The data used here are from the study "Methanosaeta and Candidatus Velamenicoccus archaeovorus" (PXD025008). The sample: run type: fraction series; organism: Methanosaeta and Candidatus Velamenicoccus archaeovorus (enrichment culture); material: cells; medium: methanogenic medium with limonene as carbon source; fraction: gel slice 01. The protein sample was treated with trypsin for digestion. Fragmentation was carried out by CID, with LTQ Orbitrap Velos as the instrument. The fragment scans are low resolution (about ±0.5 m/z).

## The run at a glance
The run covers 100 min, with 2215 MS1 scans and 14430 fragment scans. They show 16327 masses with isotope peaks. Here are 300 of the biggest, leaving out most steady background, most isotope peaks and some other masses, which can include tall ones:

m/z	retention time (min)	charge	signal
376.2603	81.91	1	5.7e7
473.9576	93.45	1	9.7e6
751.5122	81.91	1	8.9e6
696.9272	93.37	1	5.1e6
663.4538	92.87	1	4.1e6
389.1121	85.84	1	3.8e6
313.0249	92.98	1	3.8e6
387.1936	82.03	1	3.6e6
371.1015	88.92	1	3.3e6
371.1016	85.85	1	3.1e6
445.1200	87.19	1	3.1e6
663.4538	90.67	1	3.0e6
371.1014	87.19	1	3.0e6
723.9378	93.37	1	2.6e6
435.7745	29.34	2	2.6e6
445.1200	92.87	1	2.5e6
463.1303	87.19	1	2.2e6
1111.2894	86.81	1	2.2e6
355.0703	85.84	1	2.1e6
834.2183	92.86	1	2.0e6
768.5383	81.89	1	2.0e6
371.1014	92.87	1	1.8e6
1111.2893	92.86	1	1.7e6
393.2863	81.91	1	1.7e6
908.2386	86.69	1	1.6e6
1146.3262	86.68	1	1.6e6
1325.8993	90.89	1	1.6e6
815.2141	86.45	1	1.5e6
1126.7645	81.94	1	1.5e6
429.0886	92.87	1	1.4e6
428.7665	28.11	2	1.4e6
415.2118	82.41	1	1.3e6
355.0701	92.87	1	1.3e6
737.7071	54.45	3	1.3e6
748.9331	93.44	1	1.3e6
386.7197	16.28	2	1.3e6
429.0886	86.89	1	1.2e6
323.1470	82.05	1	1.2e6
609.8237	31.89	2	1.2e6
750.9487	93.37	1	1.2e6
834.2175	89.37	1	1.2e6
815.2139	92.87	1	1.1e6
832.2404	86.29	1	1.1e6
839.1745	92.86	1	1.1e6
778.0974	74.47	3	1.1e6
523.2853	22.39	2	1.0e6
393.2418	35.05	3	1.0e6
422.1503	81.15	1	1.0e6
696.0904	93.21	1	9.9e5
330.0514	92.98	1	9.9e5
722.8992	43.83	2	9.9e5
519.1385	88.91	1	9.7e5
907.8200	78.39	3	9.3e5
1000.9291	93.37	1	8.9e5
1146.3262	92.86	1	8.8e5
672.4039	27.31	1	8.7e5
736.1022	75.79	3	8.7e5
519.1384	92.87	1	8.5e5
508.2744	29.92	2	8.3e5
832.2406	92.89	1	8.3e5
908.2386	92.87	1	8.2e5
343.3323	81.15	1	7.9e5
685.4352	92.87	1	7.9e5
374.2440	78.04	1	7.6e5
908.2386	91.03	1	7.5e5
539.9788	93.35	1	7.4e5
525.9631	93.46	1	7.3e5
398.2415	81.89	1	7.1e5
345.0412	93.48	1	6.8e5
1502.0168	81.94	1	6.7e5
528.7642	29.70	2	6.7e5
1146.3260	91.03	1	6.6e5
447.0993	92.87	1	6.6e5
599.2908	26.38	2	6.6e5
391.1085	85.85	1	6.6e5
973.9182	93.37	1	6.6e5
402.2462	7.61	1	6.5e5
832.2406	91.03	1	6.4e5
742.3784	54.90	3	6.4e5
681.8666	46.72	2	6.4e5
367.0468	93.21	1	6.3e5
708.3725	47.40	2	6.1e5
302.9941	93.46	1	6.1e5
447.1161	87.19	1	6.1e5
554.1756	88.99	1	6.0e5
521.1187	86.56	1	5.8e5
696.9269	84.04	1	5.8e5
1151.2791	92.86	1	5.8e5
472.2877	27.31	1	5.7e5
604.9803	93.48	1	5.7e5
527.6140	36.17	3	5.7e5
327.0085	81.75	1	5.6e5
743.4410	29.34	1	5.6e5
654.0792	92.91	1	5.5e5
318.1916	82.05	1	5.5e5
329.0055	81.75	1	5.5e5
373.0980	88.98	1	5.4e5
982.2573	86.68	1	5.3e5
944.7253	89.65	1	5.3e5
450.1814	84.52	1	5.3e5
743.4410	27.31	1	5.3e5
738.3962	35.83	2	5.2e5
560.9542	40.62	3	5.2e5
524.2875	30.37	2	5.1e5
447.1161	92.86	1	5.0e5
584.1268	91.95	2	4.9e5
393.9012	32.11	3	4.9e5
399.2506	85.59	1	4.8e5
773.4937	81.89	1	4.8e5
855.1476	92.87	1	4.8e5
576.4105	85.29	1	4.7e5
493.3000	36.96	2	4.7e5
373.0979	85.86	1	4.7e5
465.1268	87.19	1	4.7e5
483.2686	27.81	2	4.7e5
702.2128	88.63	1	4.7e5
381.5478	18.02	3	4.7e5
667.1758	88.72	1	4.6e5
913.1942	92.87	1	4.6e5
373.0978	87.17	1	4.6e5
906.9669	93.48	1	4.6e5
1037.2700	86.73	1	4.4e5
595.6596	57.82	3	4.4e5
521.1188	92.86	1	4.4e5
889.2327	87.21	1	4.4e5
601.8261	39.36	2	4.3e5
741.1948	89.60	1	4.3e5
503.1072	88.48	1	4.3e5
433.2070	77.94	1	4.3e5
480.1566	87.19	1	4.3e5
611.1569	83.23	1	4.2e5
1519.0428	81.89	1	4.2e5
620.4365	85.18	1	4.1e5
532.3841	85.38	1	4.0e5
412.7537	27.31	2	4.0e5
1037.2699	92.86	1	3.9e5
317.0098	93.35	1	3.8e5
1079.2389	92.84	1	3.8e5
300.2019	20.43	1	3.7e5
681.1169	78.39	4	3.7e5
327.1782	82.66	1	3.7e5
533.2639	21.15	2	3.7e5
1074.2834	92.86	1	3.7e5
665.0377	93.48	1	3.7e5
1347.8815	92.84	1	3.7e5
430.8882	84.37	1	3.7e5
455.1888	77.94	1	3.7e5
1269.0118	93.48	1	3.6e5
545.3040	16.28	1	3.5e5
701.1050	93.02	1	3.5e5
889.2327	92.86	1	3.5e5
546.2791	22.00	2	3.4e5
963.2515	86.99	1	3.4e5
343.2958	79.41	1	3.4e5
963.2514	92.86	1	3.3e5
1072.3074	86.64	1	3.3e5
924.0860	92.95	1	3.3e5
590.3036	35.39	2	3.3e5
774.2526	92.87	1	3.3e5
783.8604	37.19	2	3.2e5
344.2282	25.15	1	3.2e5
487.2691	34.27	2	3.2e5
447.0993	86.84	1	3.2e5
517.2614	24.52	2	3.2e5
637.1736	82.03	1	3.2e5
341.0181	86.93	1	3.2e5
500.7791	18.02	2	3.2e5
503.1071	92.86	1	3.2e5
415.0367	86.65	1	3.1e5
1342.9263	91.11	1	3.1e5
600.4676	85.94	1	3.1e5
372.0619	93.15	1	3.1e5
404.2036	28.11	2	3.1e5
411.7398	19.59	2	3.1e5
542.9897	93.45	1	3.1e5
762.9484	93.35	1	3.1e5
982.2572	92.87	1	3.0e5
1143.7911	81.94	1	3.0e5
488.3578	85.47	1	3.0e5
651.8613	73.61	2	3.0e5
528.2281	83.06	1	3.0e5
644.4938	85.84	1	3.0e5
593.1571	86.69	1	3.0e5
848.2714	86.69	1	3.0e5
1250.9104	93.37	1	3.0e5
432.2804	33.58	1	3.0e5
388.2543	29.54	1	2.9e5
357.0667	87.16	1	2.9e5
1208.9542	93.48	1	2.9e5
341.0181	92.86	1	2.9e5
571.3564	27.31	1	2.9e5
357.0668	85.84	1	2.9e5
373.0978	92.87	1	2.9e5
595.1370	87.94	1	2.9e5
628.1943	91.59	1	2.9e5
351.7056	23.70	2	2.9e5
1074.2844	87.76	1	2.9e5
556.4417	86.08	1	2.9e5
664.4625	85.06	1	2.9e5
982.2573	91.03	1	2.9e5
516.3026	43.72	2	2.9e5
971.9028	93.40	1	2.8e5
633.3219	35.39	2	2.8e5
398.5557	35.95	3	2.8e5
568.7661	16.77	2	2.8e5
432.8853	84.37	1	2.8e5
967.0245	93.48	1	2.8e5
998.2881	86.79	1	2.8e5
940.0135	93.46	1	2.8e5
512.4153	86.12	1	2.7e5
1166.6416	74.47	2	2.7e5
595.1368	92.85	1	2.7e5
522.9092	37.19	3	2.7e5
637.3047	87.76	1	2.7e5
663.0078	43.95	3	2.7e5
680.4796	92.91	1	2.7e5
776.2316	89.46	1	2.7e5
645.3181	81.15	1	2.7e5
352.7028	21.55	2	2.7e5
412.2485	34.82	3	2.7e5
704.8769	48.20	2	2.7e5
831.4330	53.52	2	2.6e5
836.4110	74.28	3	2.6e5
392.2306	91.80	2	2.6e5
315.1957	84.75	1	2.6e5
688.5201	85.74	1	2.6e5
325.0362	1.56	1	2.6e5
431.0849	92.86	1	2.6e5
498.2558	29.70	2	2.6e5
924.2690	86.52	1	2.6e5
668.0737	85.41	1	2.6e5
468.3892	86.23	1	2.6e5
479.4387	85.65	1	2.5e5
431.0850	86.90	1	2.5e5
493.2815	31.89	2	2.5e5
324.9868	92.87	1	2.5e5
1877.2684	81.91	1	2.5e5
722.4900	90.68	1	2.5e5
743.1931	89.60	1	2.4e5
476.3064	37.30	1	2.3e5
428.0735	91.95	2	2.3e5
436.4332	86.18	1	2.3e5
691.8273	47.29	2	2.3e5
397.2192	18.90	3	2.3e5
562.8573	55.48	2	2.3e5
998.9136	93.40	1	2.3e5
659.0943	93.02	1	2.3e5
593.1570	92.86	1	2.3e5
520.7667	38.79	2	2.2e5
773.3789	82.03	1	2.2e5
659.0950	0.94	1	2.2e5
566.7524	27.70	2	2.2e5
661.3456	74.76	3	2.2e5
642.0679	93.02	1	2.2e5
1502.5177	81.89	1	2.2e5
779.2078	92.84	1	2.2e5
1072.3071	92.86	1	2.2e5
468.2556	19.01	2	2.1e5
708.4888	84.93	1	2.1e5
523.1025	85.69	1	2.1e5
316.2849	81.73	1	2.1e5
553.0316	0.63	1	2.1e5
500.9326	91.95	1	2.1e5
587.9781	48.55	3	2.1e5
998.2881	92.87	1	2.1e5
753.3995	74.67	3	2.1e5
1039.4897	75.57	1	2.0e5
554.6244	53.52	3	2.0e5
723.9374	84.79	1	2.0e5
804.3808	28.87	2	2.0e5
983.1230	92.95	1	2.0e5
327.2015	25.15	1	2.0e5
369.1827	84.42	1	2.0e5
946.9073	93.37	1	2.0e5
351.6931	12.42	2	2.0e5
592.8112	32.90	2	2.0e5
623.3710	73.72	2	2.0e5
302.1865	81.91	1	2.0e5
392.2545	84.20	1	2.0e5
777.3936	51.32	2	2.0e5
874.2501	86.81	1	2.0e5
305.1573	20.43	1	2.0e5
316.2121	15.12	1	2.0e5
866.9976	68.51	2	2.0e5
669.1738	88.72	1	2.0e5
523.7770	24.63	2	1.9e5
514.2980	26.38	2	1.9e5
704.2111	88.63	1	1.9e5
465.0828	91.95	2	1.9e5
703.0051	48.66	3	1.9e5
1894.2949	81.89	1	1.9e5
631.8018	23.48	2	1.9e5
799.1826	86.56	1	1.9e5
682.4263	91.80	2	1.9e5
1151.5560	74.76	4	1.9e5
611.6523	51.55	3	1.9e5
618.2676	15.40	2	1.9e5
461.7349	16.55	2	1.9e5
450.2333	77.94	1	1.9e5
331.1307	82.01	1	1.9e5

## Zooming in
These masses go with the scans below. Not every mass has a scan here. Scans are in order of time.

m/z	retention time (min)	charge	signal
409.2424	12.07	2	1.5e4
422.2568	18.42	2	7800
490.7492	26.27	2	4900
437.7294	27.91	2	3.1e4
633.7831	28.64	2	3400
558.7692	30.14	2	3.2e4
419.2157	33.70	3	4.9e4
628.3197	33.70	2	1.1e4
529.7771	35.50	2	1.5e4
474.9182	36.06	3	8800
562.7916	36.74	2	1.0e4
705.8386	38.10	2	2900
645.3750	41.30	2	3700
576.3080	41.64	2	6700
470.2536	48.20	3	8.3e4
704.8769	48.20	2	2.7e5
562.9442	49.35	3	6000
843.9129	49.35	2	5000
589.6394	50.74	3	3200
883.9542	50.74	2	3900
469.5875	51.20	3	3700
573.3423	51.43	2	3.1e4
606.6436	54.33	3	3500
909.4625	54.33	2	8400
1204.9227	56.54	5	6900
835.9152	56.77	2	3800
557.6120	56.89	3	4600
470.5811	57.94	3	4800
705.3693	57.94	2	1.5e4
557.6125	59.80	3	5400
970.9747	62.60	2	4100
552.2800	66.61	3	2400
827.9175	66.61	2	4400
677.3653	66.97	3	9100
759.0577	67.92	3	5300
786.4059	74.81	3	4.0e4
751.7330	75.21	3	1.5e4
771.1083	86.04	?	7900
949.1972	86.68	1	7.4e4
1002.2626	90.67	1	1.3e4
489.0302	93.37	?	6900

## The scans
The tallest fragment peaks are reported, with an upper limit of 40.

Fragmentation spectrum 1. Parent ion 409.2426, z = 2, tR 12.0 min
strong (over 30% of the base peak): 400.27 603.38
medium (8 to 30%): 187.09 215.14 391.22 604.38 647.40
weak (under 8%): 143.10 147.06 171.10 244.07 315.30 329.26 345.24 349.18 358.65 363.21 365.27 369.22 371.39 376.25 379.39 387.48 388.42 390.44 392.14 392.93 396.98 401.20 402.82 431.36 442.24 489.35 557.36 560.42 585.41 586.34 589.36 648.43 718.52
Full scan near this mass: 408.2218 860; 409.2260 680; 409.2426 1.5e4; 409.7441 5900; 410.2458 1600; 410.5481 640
Candidate sequences:
* VASALASAK (prob. 99%)
Fragment annotation: precursor-H2O++ at 400.27; y7 at 647.40; b2 at 171.10; y5 at 489.35; y7 isotope at 648.43; a2 at 143.10; y4 at 376.25; b5 at 442.24; b4 at 329.26; y6 at 560.42

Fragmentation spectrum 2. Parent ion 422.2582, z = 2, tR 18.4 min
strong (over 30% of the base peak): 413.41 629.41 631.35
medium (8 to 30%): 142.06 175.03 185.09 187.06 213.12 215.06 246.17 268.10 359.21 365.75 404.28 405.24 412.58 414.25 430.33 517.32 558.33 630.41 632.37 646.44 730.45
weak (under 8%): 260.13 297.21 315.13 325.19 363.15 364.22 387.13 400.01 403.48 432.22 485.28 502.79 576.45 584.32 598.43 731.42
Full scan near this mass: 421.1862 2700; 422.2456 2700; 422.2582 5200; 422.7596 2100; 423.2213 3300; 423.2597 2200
Candidate sequences:
* ITAQAIAR (prob. 90%)
Fragment annotation: y6 at 629.41; precursor-H2O++ at 413.41; b2 at 215.06; y6 isotope at 630.41; y4 at 430.33; y7 at 730.45; y5 at 558.33; y3 at 359.21; a2 at 187.06; y7++ at 365.75; b3-H2O at 268.10; y1 at 175.03; y2 at 246.17; y6++ at 315.13; b5 at 485.28; y7 isotope at 731.42; b6 at 598.43

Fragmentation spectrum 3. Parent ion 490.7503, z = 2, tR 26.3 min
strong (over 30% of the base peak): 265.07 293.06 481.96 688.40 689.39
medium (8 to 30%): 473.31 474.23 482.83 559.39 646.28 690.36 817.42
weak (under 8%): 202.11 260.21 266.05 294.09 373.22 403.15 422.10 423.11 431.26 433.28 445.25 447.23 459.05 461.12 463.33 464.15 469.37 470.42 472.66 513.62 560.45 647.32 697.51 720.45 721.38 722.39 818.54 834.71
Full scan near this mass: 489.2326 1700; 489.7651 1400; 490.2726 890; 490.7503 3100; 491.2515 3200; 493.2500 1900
Candidate sequences:
* YEEAEVLK (prob. 99%)
Fragment annotation: y6 at 688.40; precursor-H2O++ at 481.96; y6 isotope at 689.39; b2 at 293.06; a2 at 265.07; y5 at 559.39; y7 at 817.42; b3 at 422.10; y5 isotope at 560.45; y7 isotope at 818.54; y2 at 260.21; b6 at 721.38

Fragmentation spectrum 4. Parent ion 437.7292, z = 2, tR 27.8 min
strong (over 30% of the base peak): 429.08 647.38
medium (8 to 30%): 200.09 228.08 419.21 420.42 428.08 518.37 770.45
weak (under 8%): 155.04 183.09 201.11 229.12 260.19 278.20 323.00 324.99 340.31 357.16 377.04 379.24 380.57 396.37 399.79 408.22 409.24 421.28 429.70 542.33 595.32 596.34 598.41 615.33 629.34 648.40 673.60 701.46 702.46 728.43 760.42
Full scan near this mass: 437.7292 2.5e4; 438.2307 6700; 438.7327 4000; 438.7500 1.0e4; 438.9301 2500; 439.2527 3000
Candidate sequences:
* NLEEELK (prob. 98%)
Fragment annotation: y5 at 647.38; precursor-H2O++ at 429.08; a2 at 200.09; b2 at 228.08; y4 at 518.37; y5 isotope at 648.40; y5-H2O at 629.34; b3-NH3 at 340.31; b3 at 357.16; y6 at 760.42; b5 at 615.33; y2 at 260.19; b6 at 728.43

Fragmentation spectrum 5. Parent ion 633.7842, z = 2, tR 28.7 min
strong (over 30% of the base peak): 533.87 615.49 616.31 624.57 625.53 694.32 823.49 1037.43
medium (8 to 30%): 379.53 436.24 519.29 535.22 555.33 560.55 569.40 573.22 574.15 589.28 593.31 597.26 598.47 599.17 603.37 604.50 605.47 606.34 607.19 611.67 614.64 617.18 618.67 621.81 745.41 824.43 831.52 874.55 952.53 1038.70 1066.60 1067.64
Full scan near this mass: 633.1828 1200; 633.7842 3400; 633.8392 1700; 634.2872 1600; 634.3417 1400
Candidate sequences:
* SINEEEEGFGR (prob. 99%)
Fragment annotation: precursor-H2O++ at 624.57; y9++ at 533.87; y6 at 694.32; y7 at 823.49; y9 at 1066.60; b5 at 573.22; y4 at 436.24; y8 at 952.53; b7 at 831.52; y7 isotope at 824.43; b5-H2O at 555.33

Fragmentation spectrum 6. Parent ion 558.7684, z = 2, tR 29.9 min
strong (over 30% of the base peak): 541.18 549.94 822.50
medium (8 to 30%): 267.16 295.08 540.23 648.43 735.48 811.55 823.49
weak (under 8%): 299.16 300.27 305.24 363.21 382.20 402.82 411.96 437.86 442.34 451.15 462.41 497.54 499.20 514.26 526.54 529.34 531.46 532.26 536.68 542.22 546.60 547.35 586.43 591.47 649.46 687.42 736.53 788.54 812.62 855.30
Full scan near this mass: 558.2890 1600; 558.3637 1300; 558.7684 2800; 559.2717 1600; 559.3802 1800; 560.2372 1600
Candidate sequences:
* FFSSGEVTSR (prob. 99%)
Fragment annotation: precursor-H2O++ at 549.94; y8 at 822.50; y8 isotope at 823.49; a2 at 267.16; b2 at 295.08; y7 at 735.48; y6 at 648.43; b3 at 382.20; y4 at 462.41; y3 at 363.21; y6 isotope at 649.46; y5 at 591.47

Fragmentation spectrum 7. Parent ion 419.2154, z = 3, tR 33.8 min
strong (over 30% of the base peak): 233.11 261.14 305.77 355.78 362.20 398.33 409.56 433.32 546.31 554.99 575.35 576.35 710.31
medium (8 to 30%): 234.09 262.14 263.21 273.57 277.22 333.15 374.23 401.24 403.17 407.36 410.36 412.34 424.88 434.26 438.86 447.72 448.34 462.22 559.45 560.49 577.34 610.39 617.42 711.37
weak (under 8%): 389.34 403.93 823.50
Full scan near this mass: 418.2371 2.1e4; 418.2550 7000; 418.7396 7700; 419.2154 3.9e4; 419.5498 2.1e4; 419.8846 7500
Candidate sequences:
* FGKDFDLASQK (prob. 99%)
Fragment annotation: y4 at 433.32; y3 at 362.20; b6++ at 355.78; b6 at 710.31; y10++ at 554.99; y5 at 546.31; b7++ at 412.34; b8-H2O++ at 438.86; y5++ at 273.57; y4 isotope at 434.26; y8++ at 462.22; b7-H2O++ at 403.17; b8++ at 447.72; b3 at 333.15; b6 isotope at 711.37; b7 at 823.50

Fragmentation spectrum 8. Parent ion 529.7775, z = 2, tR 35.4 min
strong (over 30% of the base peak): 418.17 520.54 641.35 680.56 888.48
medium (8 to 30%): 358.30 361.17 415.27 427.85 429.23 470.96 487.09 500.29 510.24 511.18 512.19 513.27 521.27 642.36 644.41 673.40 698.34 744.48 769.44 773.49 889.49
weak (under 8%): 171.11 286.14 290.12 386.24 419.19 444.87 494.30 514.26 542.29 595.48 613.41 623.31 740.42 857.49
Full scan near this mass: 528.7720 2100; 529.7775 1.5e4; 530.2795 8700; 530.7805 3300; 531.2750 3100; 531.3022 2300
Candidate sequences:
* AVDELIGADR (prob. 99%)
Fragment annotation: y4 at 418.17; b6 at 641.35; y8 at 888.48; precursor-H2O++ at 520.54; y3 at 361.17; y6 at 644.41; b7 at 698.34; b8 at 769.44; b6 isotope at 642.36; b4 at 415.27; b5-H2O at 510.24; a5 at 500.29; y8 isotope at 889.49; y7 at 773.49; y2 at 290.12; a6 at 613.41; y4 isotope at 419.19; b3 at 286.14; b2 at 171.11; b6-H2O at 623.31; y9++ at 494.30; y8++ at 444.87

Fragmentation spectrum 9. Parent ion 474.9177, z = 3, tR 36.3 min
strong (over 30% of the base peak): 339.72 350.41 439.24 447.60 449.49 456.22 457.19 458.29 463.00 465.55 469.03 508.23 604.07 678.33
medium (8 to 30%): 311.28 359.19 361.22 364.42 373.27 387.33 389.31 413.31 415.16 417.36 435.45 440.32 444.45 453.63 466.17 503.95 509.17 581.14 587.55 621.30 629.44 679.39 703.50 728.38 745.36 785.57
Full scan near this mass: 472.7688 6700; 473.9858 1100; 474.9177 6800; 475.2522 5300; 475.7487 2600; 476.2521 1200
Candidate sequences:
* QFKEIVGLM[Oxidation]EGR (prob. 90%)
Fragment annotation: y6 at 678.33; precursor-H2O+++ at 469.03; y4 at 508.23; y6++ at 339.72; b6-H2O++ at 364.42; y3 at 361.22; y4 isotope at 509.17; y7++ at 389.31; b6++ at 373.27; y5++ at 311.28; y6 isotope at 679.39; b6 at 745.36; b10-H2O++ at 587.55; b5-NH3 at 629.44; y5 at 621.30

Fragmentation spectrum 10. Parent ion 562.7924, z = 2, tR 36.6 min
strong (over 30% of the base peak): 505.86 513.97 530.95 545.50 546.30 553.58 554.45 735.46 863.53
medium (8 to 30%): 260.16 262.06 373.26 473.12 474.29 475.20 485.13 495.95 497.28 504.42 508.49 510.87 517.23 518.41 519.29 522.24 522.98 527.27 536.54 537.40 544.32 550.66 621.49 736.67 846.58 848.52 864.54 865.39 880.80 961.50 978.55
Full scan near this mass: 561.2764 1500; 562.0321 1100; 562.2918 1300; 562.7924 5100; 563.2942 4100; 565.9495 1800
Candidate sequences:
* NM[Oxidation]QNFTLLK (prob. 99%)
Fragment annotation: y7 at 863.53; precursor-H2O++ at 553.58; y8++ at 505.86; y6 at 735.46; y7 isotope at 864.54; y4 at 474.29; b2 at 262.06; y5 at 621.49; y3 at 373.26; b8-NH3 at 961.50; y2 at 260.16; b8 at 978.55

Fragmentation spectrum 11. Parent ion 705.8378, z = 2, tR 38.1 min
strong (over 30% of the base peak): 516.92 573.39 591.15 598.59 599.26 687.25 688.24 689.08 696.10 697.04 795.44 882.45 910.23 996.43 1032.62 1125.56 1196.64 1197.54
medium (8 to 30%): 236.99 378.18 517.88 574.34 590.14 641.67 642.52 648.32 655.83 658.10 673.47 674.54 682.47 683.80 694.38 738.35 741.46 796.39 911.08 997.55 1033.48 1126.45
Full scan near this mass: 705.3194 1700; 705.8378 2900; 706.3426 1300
Candidate sequences:
* TLAENSGFDTIDK (prob. 99%)
Fragment annotation: y11 at 1196.64; y9 at 996.43; y11 isotope at 1197.54; precursor-H2O++ at 697.04; y7 at 795.44; y8 at 882.45; y10 at 1125.56; y11++ or b6-NH3 at 599.26; y5 at 591.15; y9 isotope at 997.55; y10 isotope at 1126.45; b7 at 673.47; y6 at 738.35; y7 isotope at 796.39

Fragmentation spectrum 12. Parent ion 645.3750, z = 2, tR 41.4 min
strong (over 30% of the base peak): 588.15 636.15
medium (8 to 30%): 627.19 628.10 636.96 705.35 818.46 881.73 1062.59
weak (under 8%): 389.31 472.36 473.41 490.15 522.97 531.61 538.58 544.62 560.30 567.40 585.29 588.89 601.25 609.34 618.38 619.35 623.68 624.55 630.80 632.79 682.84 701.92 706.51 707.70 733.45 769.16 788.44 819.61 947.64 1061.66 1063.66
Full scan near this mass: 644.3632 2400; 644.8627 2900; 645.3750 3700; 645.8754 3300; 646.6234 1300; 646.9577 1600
Candidate sequences:
* VATSLLSQTTLR (prob. 99%)
Fragment annotation: precursor-H2O++ at 636.15; y6 at 705.35; y7 at 818.46; y4 at 490.15; y5 at 618.38; b6 at 585.29; y7 isotope at 819.61; b6-H2O at 567.40; y10++ at 560.30; y6 isotope at 706.51; y3 at 389.31; y5-NH3 at 601.25; y5 isotope at 619.35

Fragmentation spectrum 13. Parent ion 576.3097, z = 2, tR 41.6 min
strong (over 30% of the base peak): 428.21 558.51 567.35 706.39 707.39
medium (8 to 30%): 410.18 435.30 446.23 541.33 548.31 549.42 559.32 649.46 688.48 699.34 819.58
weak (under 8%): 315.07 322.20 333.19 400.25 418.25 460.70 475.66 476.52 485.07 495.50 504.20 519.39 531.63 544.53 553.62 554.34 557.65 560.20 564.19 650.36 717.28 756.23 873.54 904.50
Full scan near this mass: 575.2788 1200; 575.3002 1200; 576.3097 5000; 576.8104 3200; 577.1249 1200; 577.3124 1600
Candidate sequences:
* SGSTIGTLLM[Oxidation]R (prob. 99%)
Fragment annotation: y6 at 706.39; precursor-H2O++ at 567.35; y6 isotope at 707.39; b5-H2O at 428.21; y5 at 649.46; b5 at 446.23; y4 at 548.31; y7 at 819.58; y7++ at 410.18; y3 at 435.30; y6-H2O at 688.48; b8-H2O at 699.34; b4-H2O at 315.07; b8 at 717.28; y2 at 322.20; y5 isotope at 650.36; b4 at 333.19

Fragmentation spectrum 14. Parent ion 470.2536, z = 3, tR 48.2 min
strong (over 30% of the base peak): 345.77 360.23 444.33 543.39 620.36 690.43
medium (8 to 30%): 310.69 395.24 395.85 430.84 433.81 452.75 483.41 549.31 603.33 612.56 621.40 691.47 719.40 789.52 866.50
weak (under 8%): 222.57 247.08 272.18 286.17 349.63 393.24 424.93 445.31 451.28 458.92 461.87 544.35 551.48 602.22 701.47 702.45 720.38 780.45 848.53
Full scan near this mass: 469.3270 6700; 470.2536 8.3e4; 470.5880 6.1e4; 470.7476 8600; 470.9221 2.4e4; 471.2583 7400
Candidate sequences:
* NATYVAVFVPAEK (prob. 99%)
Fragment annotation: y6 at 690.43; b6 at 620.36; y4 at 444.33; b7++ at 360.23; y6++ at 345.77; y5 at 543.39; y7++ at 395.24; b8++ at 433.81; b7 at 719.40; y6 isotope at 691.47; y11++ at 612.56; b6-NH3 or y11-H2O++ at 603.33; y7 at 789.52; b8 at 866.50; b9++ at 483.41; b5 at 549.31; b6++ at 310.69; b6 isotope at 621.40; y8++ at 430.84; b7-H2O at 701.47; b7 isotope at 720.38; b8-H2O++ at 424.93; y5++ at 272.18; y4 isotope at 445.31; y5 isotope at 544.35; b8-H2O at 848.53

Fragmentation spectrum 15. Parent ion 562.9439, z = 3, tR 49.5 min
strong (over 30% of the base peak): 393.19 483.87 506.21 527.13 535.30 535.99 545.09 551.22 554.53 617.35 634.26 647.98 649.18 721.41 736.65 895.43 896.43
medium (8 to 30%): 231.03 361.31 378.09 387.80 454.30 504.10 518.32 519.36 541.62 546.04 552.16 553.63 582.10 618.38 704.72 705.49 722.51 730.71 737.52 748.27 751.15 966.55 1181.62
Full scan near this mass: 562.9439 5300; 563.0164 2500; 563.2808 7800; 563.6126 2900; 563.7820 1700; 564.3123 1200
Candidate sequences:
* IM[Oxidation]GLSVYDASQLM[Oxidation]AR (prob. 99%)
Fragment annotation: b8 at 895.43; y4 at 506.21; b9++ at 483.87; y6 at 721.41; b8 isotope at 896.43; y9++ at 535.99; b12++ at 647.98; y3 at 393.19; b10++ at 527.13; b6 at 617.35; y5 at 634.26; b5 or b10-H2O++ at 518.32; y6++ at 361.31; y6 isotope at 722.51; y8++ at 454.30; b6 isotope at 618.38; b9 at 966.55; b11 at 1181.62; y7-H2O++ at 387.80

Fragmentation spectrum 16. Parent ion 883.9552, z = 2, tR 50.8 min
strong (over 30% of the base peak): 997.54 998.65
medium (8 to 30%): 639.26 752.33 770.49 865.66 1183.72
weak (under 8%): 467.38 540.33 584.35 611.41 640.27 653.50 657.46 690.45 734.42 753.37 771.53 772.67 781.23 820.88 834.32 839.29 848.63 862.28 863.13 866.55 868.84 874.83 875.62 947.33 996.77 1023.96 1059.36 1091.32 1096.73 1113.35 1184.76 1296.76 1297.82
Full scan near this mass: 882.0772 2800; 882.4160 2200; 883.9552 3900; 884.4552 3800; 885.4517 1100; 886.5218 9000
Candidate sequences:
* AGGADVISVPENPLGQSR (prob. 90%)
Fragment annotation: y9 at 997.54; y9 isotope at 998.65; y11 at 1183.72; b9 at 770.49; y12 at 1296.76; y11 isotope at 1184.76; y7 at 771.53; y17++ at 848.63; y10 at 1096.73; y12 isotope at 1297.82; y6 at 657.46; b7 at 584.35; b8-H2O at 653.50; y7 isotope at 772.67

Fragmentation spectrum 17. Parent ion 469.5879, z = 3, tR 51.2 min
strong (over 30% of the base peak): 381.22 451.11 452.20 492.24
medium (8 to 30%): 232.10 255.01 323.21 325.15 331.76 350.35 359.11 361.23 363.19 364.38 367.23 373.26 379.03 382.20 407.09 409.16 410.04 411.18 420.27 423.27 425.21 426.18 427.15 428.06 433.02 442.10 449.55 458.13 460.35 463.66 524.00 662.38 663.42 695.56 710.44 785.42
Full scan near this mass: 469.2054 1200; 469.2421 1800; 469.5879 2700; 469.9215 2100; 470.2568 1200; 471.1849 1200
Compared with scan 9, this peptide measures about 15.99 Da lighter. The peaks in common include scan 9's b6++ and y3. Moved by the same mass, divided by the ion's charge: that scan's y4 to 492.24, y6 to 662.38, y6++ to 331.76, y7++ to 381.22.
Candidate sequences:
* QFKEIVGLMEGR (prob. 90%)
Fragment annotation: y7++ at 381.22; y4 at 492.24; y6 at 662.38; b6++ at 373.26; y3 at 361.23; y6 isotope at 663.42; y6++ at 331.76; b9++ at 524.00; y2 at 232.10

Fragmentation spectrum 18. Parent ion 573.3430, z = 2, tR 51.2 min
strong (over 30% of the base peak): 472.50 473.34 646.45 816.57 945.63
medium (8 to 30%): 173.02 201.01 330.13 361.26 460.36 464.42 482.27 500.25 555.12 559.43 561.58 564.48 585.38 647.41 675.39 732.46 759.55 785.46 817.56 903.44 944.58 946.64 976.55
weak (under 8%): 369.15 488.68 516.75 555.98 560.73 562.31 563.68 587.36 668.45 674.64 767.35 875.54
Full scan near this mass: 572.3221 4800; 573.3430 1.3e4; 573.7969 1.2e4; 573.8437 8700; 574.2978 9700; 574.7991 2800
Candidate sequences:
* SLEGLSVVTLK (prob. 99%)
Fragment annotation: y9 at 945.63; y6 at 646.45; y8 at 816.57; precursor-H2O++ at 564.48; b5 at 500.25; y9 isotope at 946.64; y3 at 361.26; y4 at 460.36; b2 at 201.01; y8 isotope at 817.56; a2 at 173.02; y6 isotope at 647.41; y5 at 559.43; b8 at 785.46; b5-H2O at 482.27; b3 at 330.13; y9-H2O++ at 464.42; y7 at 759.55; b7-H2O at 668.45; b8-H2O at 767.35; b4-H2O at 369.15; b6 at 587.36

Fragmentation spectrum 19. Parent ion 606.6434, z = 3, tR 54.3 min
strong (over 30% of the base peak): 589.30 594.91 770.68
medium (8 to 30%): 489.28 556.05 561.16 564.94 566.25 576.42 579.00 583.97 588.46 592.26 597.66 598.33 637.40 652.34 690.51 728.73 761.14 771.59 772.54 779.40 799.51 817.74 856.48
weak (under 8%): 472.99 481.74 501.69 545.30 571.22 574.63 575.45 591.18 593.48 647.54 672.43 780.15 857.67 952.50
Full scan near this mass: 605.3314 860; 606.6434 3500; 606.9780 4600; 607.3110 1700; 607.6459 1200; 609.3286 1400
Candidate sequences:
* IFSGTLAGNTGFYNVTR (prob. 90%)
Fragment annotation: y15-H2O++ at 770.68; y5 at 652.34; y10++ at 564.94; b12++ at 583.97; y4 at 489.28; y6 at 799.51; y7 at 856.48; y15++ at 779.40; b7 at 690.51; b10++ at 481.74; b7-H2O at 672.43; y7 isotope at 857.67; b10-H2O++ at 472.99

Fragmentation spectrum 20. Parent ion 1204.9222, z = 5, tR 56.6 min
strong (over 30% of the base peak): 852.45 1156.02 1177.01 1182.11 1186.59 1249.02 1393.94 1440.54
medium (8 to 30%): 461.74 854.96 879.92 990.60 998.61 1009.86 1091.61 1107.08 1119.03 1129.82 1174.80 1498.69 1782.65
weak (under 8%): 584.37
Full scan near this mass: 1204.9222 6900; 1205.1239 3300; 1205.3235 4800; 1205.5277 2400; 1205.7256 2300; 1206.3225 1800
Candidate sequences: not identified

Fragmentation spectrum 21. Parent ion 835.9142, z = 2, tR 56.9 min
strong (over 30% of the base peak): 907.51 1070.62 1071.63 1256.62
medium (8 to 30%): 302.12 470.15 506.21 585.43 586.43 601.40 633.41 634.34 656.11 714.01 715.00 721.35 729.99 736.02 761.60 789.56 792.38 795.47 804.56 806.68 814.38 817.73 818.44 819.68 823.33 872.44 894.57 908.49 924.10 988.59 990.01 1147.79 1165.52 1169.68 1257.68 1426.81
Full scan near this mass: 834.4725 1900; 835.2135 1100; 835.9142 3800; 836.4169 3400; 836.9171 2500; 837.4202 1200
Relative to scan 15, the neutral mass is about 16.00 Da lighter. The peaks in common include that scan's y4, y5 and y6. Moved by the same mass: scan 15's b6 to 601.40, b11 to 1165.52.
Candidate sequences:
* IMGLSVYDASQLM[Oxidation]AR (prob. 99%)
Fragment annotation: y9 at 1070.62; y9 isotope at 1071.63; y11 at 1256.62; y8 at 907.51; y7 at 792.38; y10 at 1169.68; y6 at 721.35; y10++ at 585.43; y4 at 506.21; y5 at 634.34; y13++ at 714.01; b11 at 1165.52; y11 isotope at 1257.68; y13 at 1426.81; b6 at 601.40; y8 isotope at 908.49; b3 at 302.12

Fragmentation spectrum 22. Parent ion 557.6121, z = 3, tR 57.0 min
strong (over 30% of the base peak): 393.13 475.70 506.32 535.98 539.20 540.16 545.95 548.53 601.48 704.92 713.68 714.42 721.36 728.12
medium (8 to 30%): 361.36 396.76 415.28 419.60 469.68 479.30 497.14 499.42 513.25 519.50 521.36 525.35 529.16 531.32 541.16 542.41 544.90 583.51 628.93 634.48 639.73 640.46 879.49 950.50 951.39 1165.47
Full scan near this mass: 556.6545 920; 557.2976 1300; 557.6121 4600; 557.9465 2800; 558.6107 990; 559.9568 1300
Same neutral mass as scan 21, at another charge and at about the same time. Shared peaks include that scan's b6, b11, y4, y5 and y6.
Candidate sequences:
* IMGLSVYDASQLM[Oxidation]AR (prob. 99%)
Fragment annotation: y4 at 506.32; b13++ at 713.68; y6 at 721.36; y3 at 393.13; b9++ at 475.70; b6 at 601.48; y9++ at 535.98; y6++ at 361.36; y5 at 634.48; b8 at 879.49; b11++ or b6-H2O at 583.51; b10++ at 519.50; y11++ at 628.93; b9 at 950.50; b12++ at 639.73; y7++ at 396.76; b9 isotope at 951.39; b11 at 1165.47; b4 at 415.28

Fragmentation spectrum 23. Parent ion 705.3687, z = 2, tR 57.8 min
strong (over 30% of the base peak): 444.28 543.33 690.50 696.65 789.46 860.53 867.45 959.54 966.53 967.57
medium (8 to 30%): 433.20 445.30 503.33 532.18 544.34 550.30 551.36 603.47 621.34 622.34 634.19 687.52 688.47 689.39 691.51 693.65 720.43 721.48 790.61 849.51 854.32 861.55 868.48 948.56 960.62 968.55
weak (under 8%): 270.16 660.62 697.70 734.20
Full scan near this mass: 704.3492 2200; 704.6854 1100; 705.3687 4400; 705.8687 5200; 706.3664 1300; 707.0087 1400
Against scan 14, this peptide measures about 0.98 Da heavier. Shared peaks include scan 14's y4, y5, y6 and y7.
Candidate sequences:
* N[Deamidated]ATYVAVFVPAEK (prob. 98%)
Fragment annotation: y4 at 444.28; b9 at 966.53; y8 at 860.53; y6 at 690.50; y7 at 789.46; y9 at 959.54; b9 isotope at 967.57; y5 at 543.33; b8 at 867.45; precursor-H2O++ at 696.65; b7 at 720.43; b5 at 550.30; y8 isotope at 861.55; y6 isotope at 691.51; b6 at 621.34; b8 isotope at 868.48; y4 isotope at 445.30; y9 isotope at 960.62; b4-H2O at 433.20; y5 isotope at 544.34; y7 isotope at 790.61; b8-H2O at 849.51; b5-H2O at 532.18; b6 isotope at 622.34; b9-H2O at 948.56; b5 isotope at 551.36; b7 isotope at 721.48; b3-H2O at 270.16

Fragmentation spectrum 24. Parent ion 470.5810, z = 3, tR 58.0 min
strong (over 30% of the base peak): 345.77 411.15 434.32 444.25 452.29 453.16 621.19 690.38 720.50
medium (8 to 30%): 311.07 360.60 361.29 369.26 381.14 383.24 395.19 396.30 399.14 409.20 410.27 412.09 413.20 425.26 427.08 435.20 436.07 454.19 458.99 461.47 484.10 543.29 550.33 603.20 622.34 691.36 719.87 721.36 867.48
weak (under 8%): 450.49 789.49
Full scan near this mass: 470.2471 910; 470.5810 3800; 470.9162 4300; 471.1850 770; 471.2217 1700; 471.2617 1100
Same neutral mass as scan 23, at another charge and at about the same time. Recurring here: scan 23's b5, b6, b7, b8, y4, y5, y6 and y7.
Candidate sequences:
* N[Deamidated]ATYVAVFVPAEK (prob. 80%)
Fragment annotation: y6 at 690.38; b6 at 621.19; y4 at 444.25; y6++ at 345.77; b8++ at 434.32; b7 at 720.50; y7++ at 395.19; b7++ at 360.60; y5 at 543.29; y6 isotope at 691.36; b6 isotope at 622.34; b9++ at 484.10; b8 at 867.48; b8-H2O++ at 425.26; b7 isotope at 721.36; b5 at 550.33; b6++ at 311.07; y7 at 789.49

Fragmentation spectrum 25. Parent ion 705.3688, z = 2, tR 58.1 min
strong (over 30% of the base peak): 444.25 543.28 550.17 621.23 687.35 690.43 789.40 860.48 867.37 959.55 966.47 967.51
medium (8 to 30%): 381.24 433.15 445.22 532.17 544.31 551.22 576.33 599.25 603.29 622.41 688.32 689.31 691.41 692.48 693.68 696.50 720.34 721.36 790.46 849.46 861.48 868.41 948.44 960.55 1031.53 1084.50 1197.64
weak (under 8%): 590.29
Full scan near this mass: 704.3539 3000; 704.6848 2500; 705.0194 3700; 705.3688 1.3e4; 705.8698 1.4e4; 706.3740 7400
The same precursor as scan 23 and at about the same time. Recurring here: scan 23's b8, b9, y4, y5, y6, y7, y8 and y9.
Candidate sequences:
* N[Deamidated]ATYVAVFVPAEK (prob. 98%)
Fragment annotation: y4 at 444.25; b9 at 966.47; y6 at 690.43; y8 at 860.48; b8 at 867.37; y5 at 543.28; b9 isotope at 967.51; y7 at 789.40; y9 at 959.55; b6 at 621.23; b5 at 550.17; precursor-H2O++ at 696.50; y8 isotope at 861.48; b8 isotope at 868.41; b7 at 720.34; y6 isotope at 691.41; y7 isotope at 790.46; y9 isotope at 960.55; y4 isotope at 445.22; b4-H2O at 433.15; b5-H2O at 532.17; b6-H2O at 603.29; b7 isotope at 721.36; b8-H2O at 849.46; y5 isotope at 544.31; b6 isotope at 622.41; b5 isotope at 551.22; b9-H2O at 948.44

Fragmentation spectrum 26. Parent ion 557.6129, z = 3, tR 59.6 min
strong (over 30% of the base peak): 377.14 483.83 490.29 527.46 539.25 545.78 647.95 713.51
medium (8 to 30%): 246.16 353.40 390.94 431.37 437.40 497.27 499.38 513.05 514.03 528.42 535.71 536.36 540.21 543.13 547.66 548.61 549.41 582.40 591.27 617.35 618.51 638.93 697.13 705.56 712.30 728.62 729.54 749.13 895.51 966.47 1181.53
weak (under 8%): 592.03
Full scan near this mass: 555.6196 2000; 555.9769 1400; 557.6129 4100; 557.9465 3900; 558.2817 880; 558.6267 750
Compared with scan 15, the neutral mass is about 15.99 Da lighter. Recurring here: that scan's b6, b8, b9, b9++, b10++, b11 and b12++. Moved by the same mass, divided by the ion's charge: scan 15's y3 to 377.14, y4 to 490.29, y6++ to 353.40.
Candidate sequences:
* IM[Oxidation]GLSVYDASQLMAR (prob. 99%)
Fragment annotation: b12++ at 647.95; b10++ at 527.46; b9++ at 483.83; b13++ at 713.51; y3 at 377.14; y4 at 490.29; b6 at 617.35; b14++ at 749.13; b8 at 895.51; y2 at 246.16; b12-H2O++ at 638.93; y8-H2O++ at 437.40; b9 at 966.47; y6++ at 353.40; b11 at 1181.53; b11-H2O++ at 582.40; b11++ at 591.27; b4 at 431.37; b7++ at 390.94

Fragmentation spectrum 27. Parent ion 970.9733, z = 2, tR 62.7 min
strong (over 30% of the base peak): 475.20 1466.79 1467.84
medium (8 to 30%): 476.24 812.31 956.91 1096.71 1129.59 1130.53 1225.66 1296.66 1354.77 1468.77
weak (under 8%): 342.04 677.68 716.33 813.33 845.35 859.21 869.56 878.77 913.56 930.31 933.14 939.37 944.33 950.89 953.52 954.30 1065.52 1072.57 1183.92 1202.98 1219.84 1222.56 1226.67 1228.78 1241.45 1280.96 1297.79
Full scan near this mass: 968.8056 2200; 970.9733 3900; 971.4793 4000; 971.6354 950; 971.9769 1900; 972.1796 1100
Candidate sequences:
* AADVGADLVGKVEAGIPEDD (prob. 90%)
Fragment annotation: b16 at 1466.79; y4 at 475.20; b16 isotope at 1467.84; y4 isotope at 476.24; b14 at 1296.66; y11 at 1129.59; b9 at 812.31; b13 at 1225.66; y11 isotope at 1130.53; b12 at 1096.71; y8 at 845.35; b13 isotope at 1226.67; y7 at 716.33; b9 isotope at 813.33; y10 at 1072.57; y9 at 944.33; b10 at 869.56; b14 isotope at 1297.79

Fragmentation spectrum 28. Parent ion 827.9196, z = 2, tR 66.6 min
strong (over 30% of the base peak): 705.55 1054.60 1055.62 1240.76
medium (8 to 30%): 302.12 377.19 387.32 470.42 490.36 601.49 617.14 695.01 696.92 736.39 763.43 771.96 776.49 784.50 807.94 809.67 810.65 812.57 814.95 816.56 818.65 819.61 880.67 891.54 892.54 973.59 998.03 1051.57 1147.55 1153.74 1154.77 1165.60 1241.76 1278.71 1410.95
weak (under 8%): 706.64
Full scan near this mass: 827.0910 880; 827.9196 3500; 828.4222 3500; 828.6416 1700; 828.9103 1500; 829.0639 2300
Compared with scan 21, this peptide measures about 15.99 Da lighter. The peaks in common include scan 21's b3, b6 and b11. Moved by the same mass: that scan's y4 to 490.36, y6 to 705.55, y7 to 776.49, y8 to 891.54, y9 to 1054.60.
Candidate sequences:
* IMGLSVYDASQLMAR (prob. 99%)
Fragment annotation: y9 at 1054.60; y9 isotope at 1055.62; y11 at 1240.76; y6 at 705.55; y10 at 1153.74; y7 at 776.49; y8 at 891.54; y13 at 1410.95; y11 isotope at 1241.76; y4 at 490.36; b11 at 1165.60; b11-H2O at 1147.55; b12 at 1278.71; b6 at 601.49; y8 isotope at 892.54; y10 isotope at 1154.77; b3 at 302.12; a4 at 387.32; y3 at 377.19; y6 isotope at 706.64

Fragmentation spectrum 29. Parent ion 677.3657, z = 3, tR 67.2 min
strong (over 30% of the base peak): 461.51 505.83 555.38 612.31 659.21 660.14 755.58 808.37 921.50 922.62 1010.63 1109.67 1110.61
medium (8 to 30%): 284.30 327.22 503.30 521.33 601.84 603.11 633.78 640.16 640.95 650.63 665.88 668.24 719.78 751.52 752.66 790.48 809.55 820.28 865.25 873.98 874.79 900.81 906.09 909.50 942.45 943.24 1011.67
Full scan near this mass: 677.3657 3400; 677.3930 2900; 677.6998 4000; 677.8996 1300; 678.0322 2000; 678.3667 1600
Candidate sequences:
* VLAPN[Deamidated]GTENLVIGETFNIK (prob. 75%)
* VLAPNGTEN[Deamidated]LVIGETFNIK (prob. 15%)
The fragments leave the site open.
Fragment annotation for the leading candidate: y7 at 808.37; b11++ at 555.38; y8 at 921.50; b12++ at 612.31; b11 at 1109.67; b15++ at 755.58; b10++ at 505.83; b10 at 1010.63; b11 isotope at 1110.61; y8++ at 461.51; y8 isotope at 922.62; y4 at 521.33; b18++ at 942.45; y6 at 751.52; y16++ at 873.98; y4-H2O at 503.30; y7 isotope at 809.55; b10 isotope at 1011.67; b12-H2O++ at 603.11; y7-H2O at 790.48; y17++ at 909.50; b3 at 284.30

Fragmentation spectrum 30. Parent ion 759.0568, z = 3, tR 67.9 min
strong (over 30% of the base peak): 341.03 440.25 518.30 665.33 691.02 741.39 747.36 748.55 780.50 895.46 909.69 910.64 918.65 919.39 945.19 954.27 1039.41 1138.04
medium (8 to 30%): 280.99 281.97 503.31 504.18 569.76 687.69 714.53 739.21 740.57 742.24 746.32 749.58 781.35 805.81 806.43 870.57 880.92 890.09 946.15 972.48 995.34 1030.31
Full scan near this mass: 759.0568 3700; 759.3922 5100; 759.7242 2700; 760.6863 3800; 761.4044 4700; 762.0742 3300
Candidate sequences:
* VVAVAGPGEPLFNEETFETLR (prob. 90%)
Fragment annotation: y16++ at 918.65; y12++ at 748.55; y17++ at 954.27; b14++ at 691.02; y5 at 665.33; b9 at 780.50; y19++ at 1039.41; y7 at 895.46; y4 at 518.30; b5 at 440.25; b17-H2O++ at 870.57; y15++ at 890.09; b9 isotope at 781.35; y15-H2O++ at 880.92; y9++ or b12++ at 569.76; b16++ at 805.81; b15-H2O++ at 746.32

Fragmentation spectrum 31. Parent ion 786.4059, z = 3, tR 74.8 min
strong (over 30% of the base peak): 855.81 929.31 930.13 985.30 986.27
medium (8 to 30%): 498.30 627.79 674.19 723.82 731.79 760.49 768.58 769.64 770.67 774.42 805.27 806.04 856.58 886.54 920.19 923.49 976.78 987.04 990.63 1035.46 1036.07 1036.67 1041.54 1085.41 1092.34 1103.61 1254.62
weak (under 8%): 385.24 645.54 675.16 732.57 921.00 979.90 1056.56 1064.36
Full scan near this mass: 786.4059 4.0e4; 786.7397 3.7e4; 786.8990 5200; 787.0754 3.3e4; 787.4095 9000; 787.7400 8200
Candidate sequences:
* VIGEFTATGNLPSFYEELITR (prob. 90%)
Fragment annotation: b18++ at 985.30; y15++ at 855.81; y10++ at 627.79; b19++ at 1041.54; b11 at 1103.61; y10 at 1254.62; b20++ at 1092.34; y7 at 923.49; b10 at 990.63; y6 at 760.49; y17++ at 979.90

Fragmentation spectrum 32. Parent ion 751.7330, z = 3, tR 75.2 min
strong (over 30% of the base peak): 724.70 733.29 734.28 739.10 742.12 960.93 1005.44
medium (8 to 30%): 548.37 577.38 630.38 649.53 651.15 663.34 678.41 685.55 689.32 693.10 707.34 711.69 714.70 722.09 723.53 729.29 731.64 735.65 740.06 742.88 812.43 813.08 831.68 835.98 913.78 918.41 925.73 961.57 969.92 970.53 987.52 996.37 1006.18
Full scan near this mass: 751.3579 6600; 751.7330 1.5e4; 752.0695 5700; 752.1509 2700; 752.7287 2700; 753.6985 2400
Candidate sequences:
* TAEEQAPSIILIDEIDSIAPK (prob. 60%)
Fragment annotation: b19++ at 1005.44; b18-H2O++ at 960.93; y9 at 987.52; b17++ at 913.78; y6 or b6 at 630.38; b15++ or y15++ at 812.43; b11++ at 577.38

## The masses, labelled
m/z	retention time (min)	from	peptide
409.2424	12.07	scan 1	VASALASAK
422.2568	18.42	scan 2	ITAQAIAR
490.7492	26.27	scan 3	YEEAEVLK
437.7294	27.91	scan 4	NLEEELK
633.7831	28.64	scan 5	SINEEEEGFGR
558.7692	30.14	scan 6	FFSSGEVTSR
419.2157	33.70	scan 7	FGKDFDLASQK
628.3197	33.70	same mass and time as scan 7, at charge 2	FGKDFDLASQK
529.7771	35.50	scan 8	AVDELIGADR
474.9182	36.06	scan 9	QFKEIVGLM[Oxidation]EGR
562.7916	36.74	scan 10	NM[Oxidation]QNFTLLK
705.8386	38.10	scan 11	TLAENSGFDTIDK
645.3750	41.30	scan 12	VATSLLSQTTLR
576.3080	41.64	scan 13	SGSTIGTLLM[Oxidation]R
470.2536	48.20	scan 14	NATYVAVFVPAEK
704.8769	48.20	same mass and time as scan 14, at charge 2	NATYVAVFVPAEK
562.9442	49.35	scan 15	IM[Oxidation]GLSVYDASQLM[Oxidation]AR
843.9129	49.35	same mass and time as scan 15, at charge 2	IM[Oxidation]GLSVYDASQLM[Oxidation]AR
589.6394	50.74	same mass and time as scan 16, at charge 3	AGGADVISVPENPLGQSR
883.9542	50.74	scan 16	AGGADVISVPENPLGQSR
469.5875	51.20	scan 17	QFKEIVGLMEGR
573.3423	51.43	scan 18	SLEGLSVVTLK
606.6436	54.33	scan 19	IFSGTLAGNTGFYNVTR
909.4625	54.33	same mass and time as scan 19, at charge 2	IFSGTLAGNTGFYNVTR
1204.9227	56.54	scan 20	not assigned
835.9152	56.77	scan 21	IMGLSVYDASQLM[Oxidation]AR
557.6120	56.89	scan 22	IMGLSVYDASQLM[Oxidation]AR
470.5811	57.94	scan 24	N[Deamidated]ATYVAVFVPAEK (uncertain)
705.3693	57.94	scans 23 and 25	N[Deamidated]ATYVAVFVPAEK
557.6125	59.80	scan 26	IM[Oxidation]GLSVYDASQLMAR
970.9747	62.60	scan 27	AADVGADLVGKVEAGIPEDD
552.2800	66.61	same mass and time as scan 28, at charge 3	IMGLSVYDASQLMAR
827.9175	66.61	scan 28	IMGLSVYDASQLMAR
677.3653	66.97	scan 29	VLAPN[Deamidated]GTENLVIGETFNIK (site uncertain)
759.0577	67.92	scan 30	VVAVAGPGEPLFNEETFETLR
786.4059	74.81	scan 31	VIGEFTATGNLPSFYEELITR
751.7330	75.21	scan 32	TAEEQAPSIILIDEIDSIAPK (uncertain)
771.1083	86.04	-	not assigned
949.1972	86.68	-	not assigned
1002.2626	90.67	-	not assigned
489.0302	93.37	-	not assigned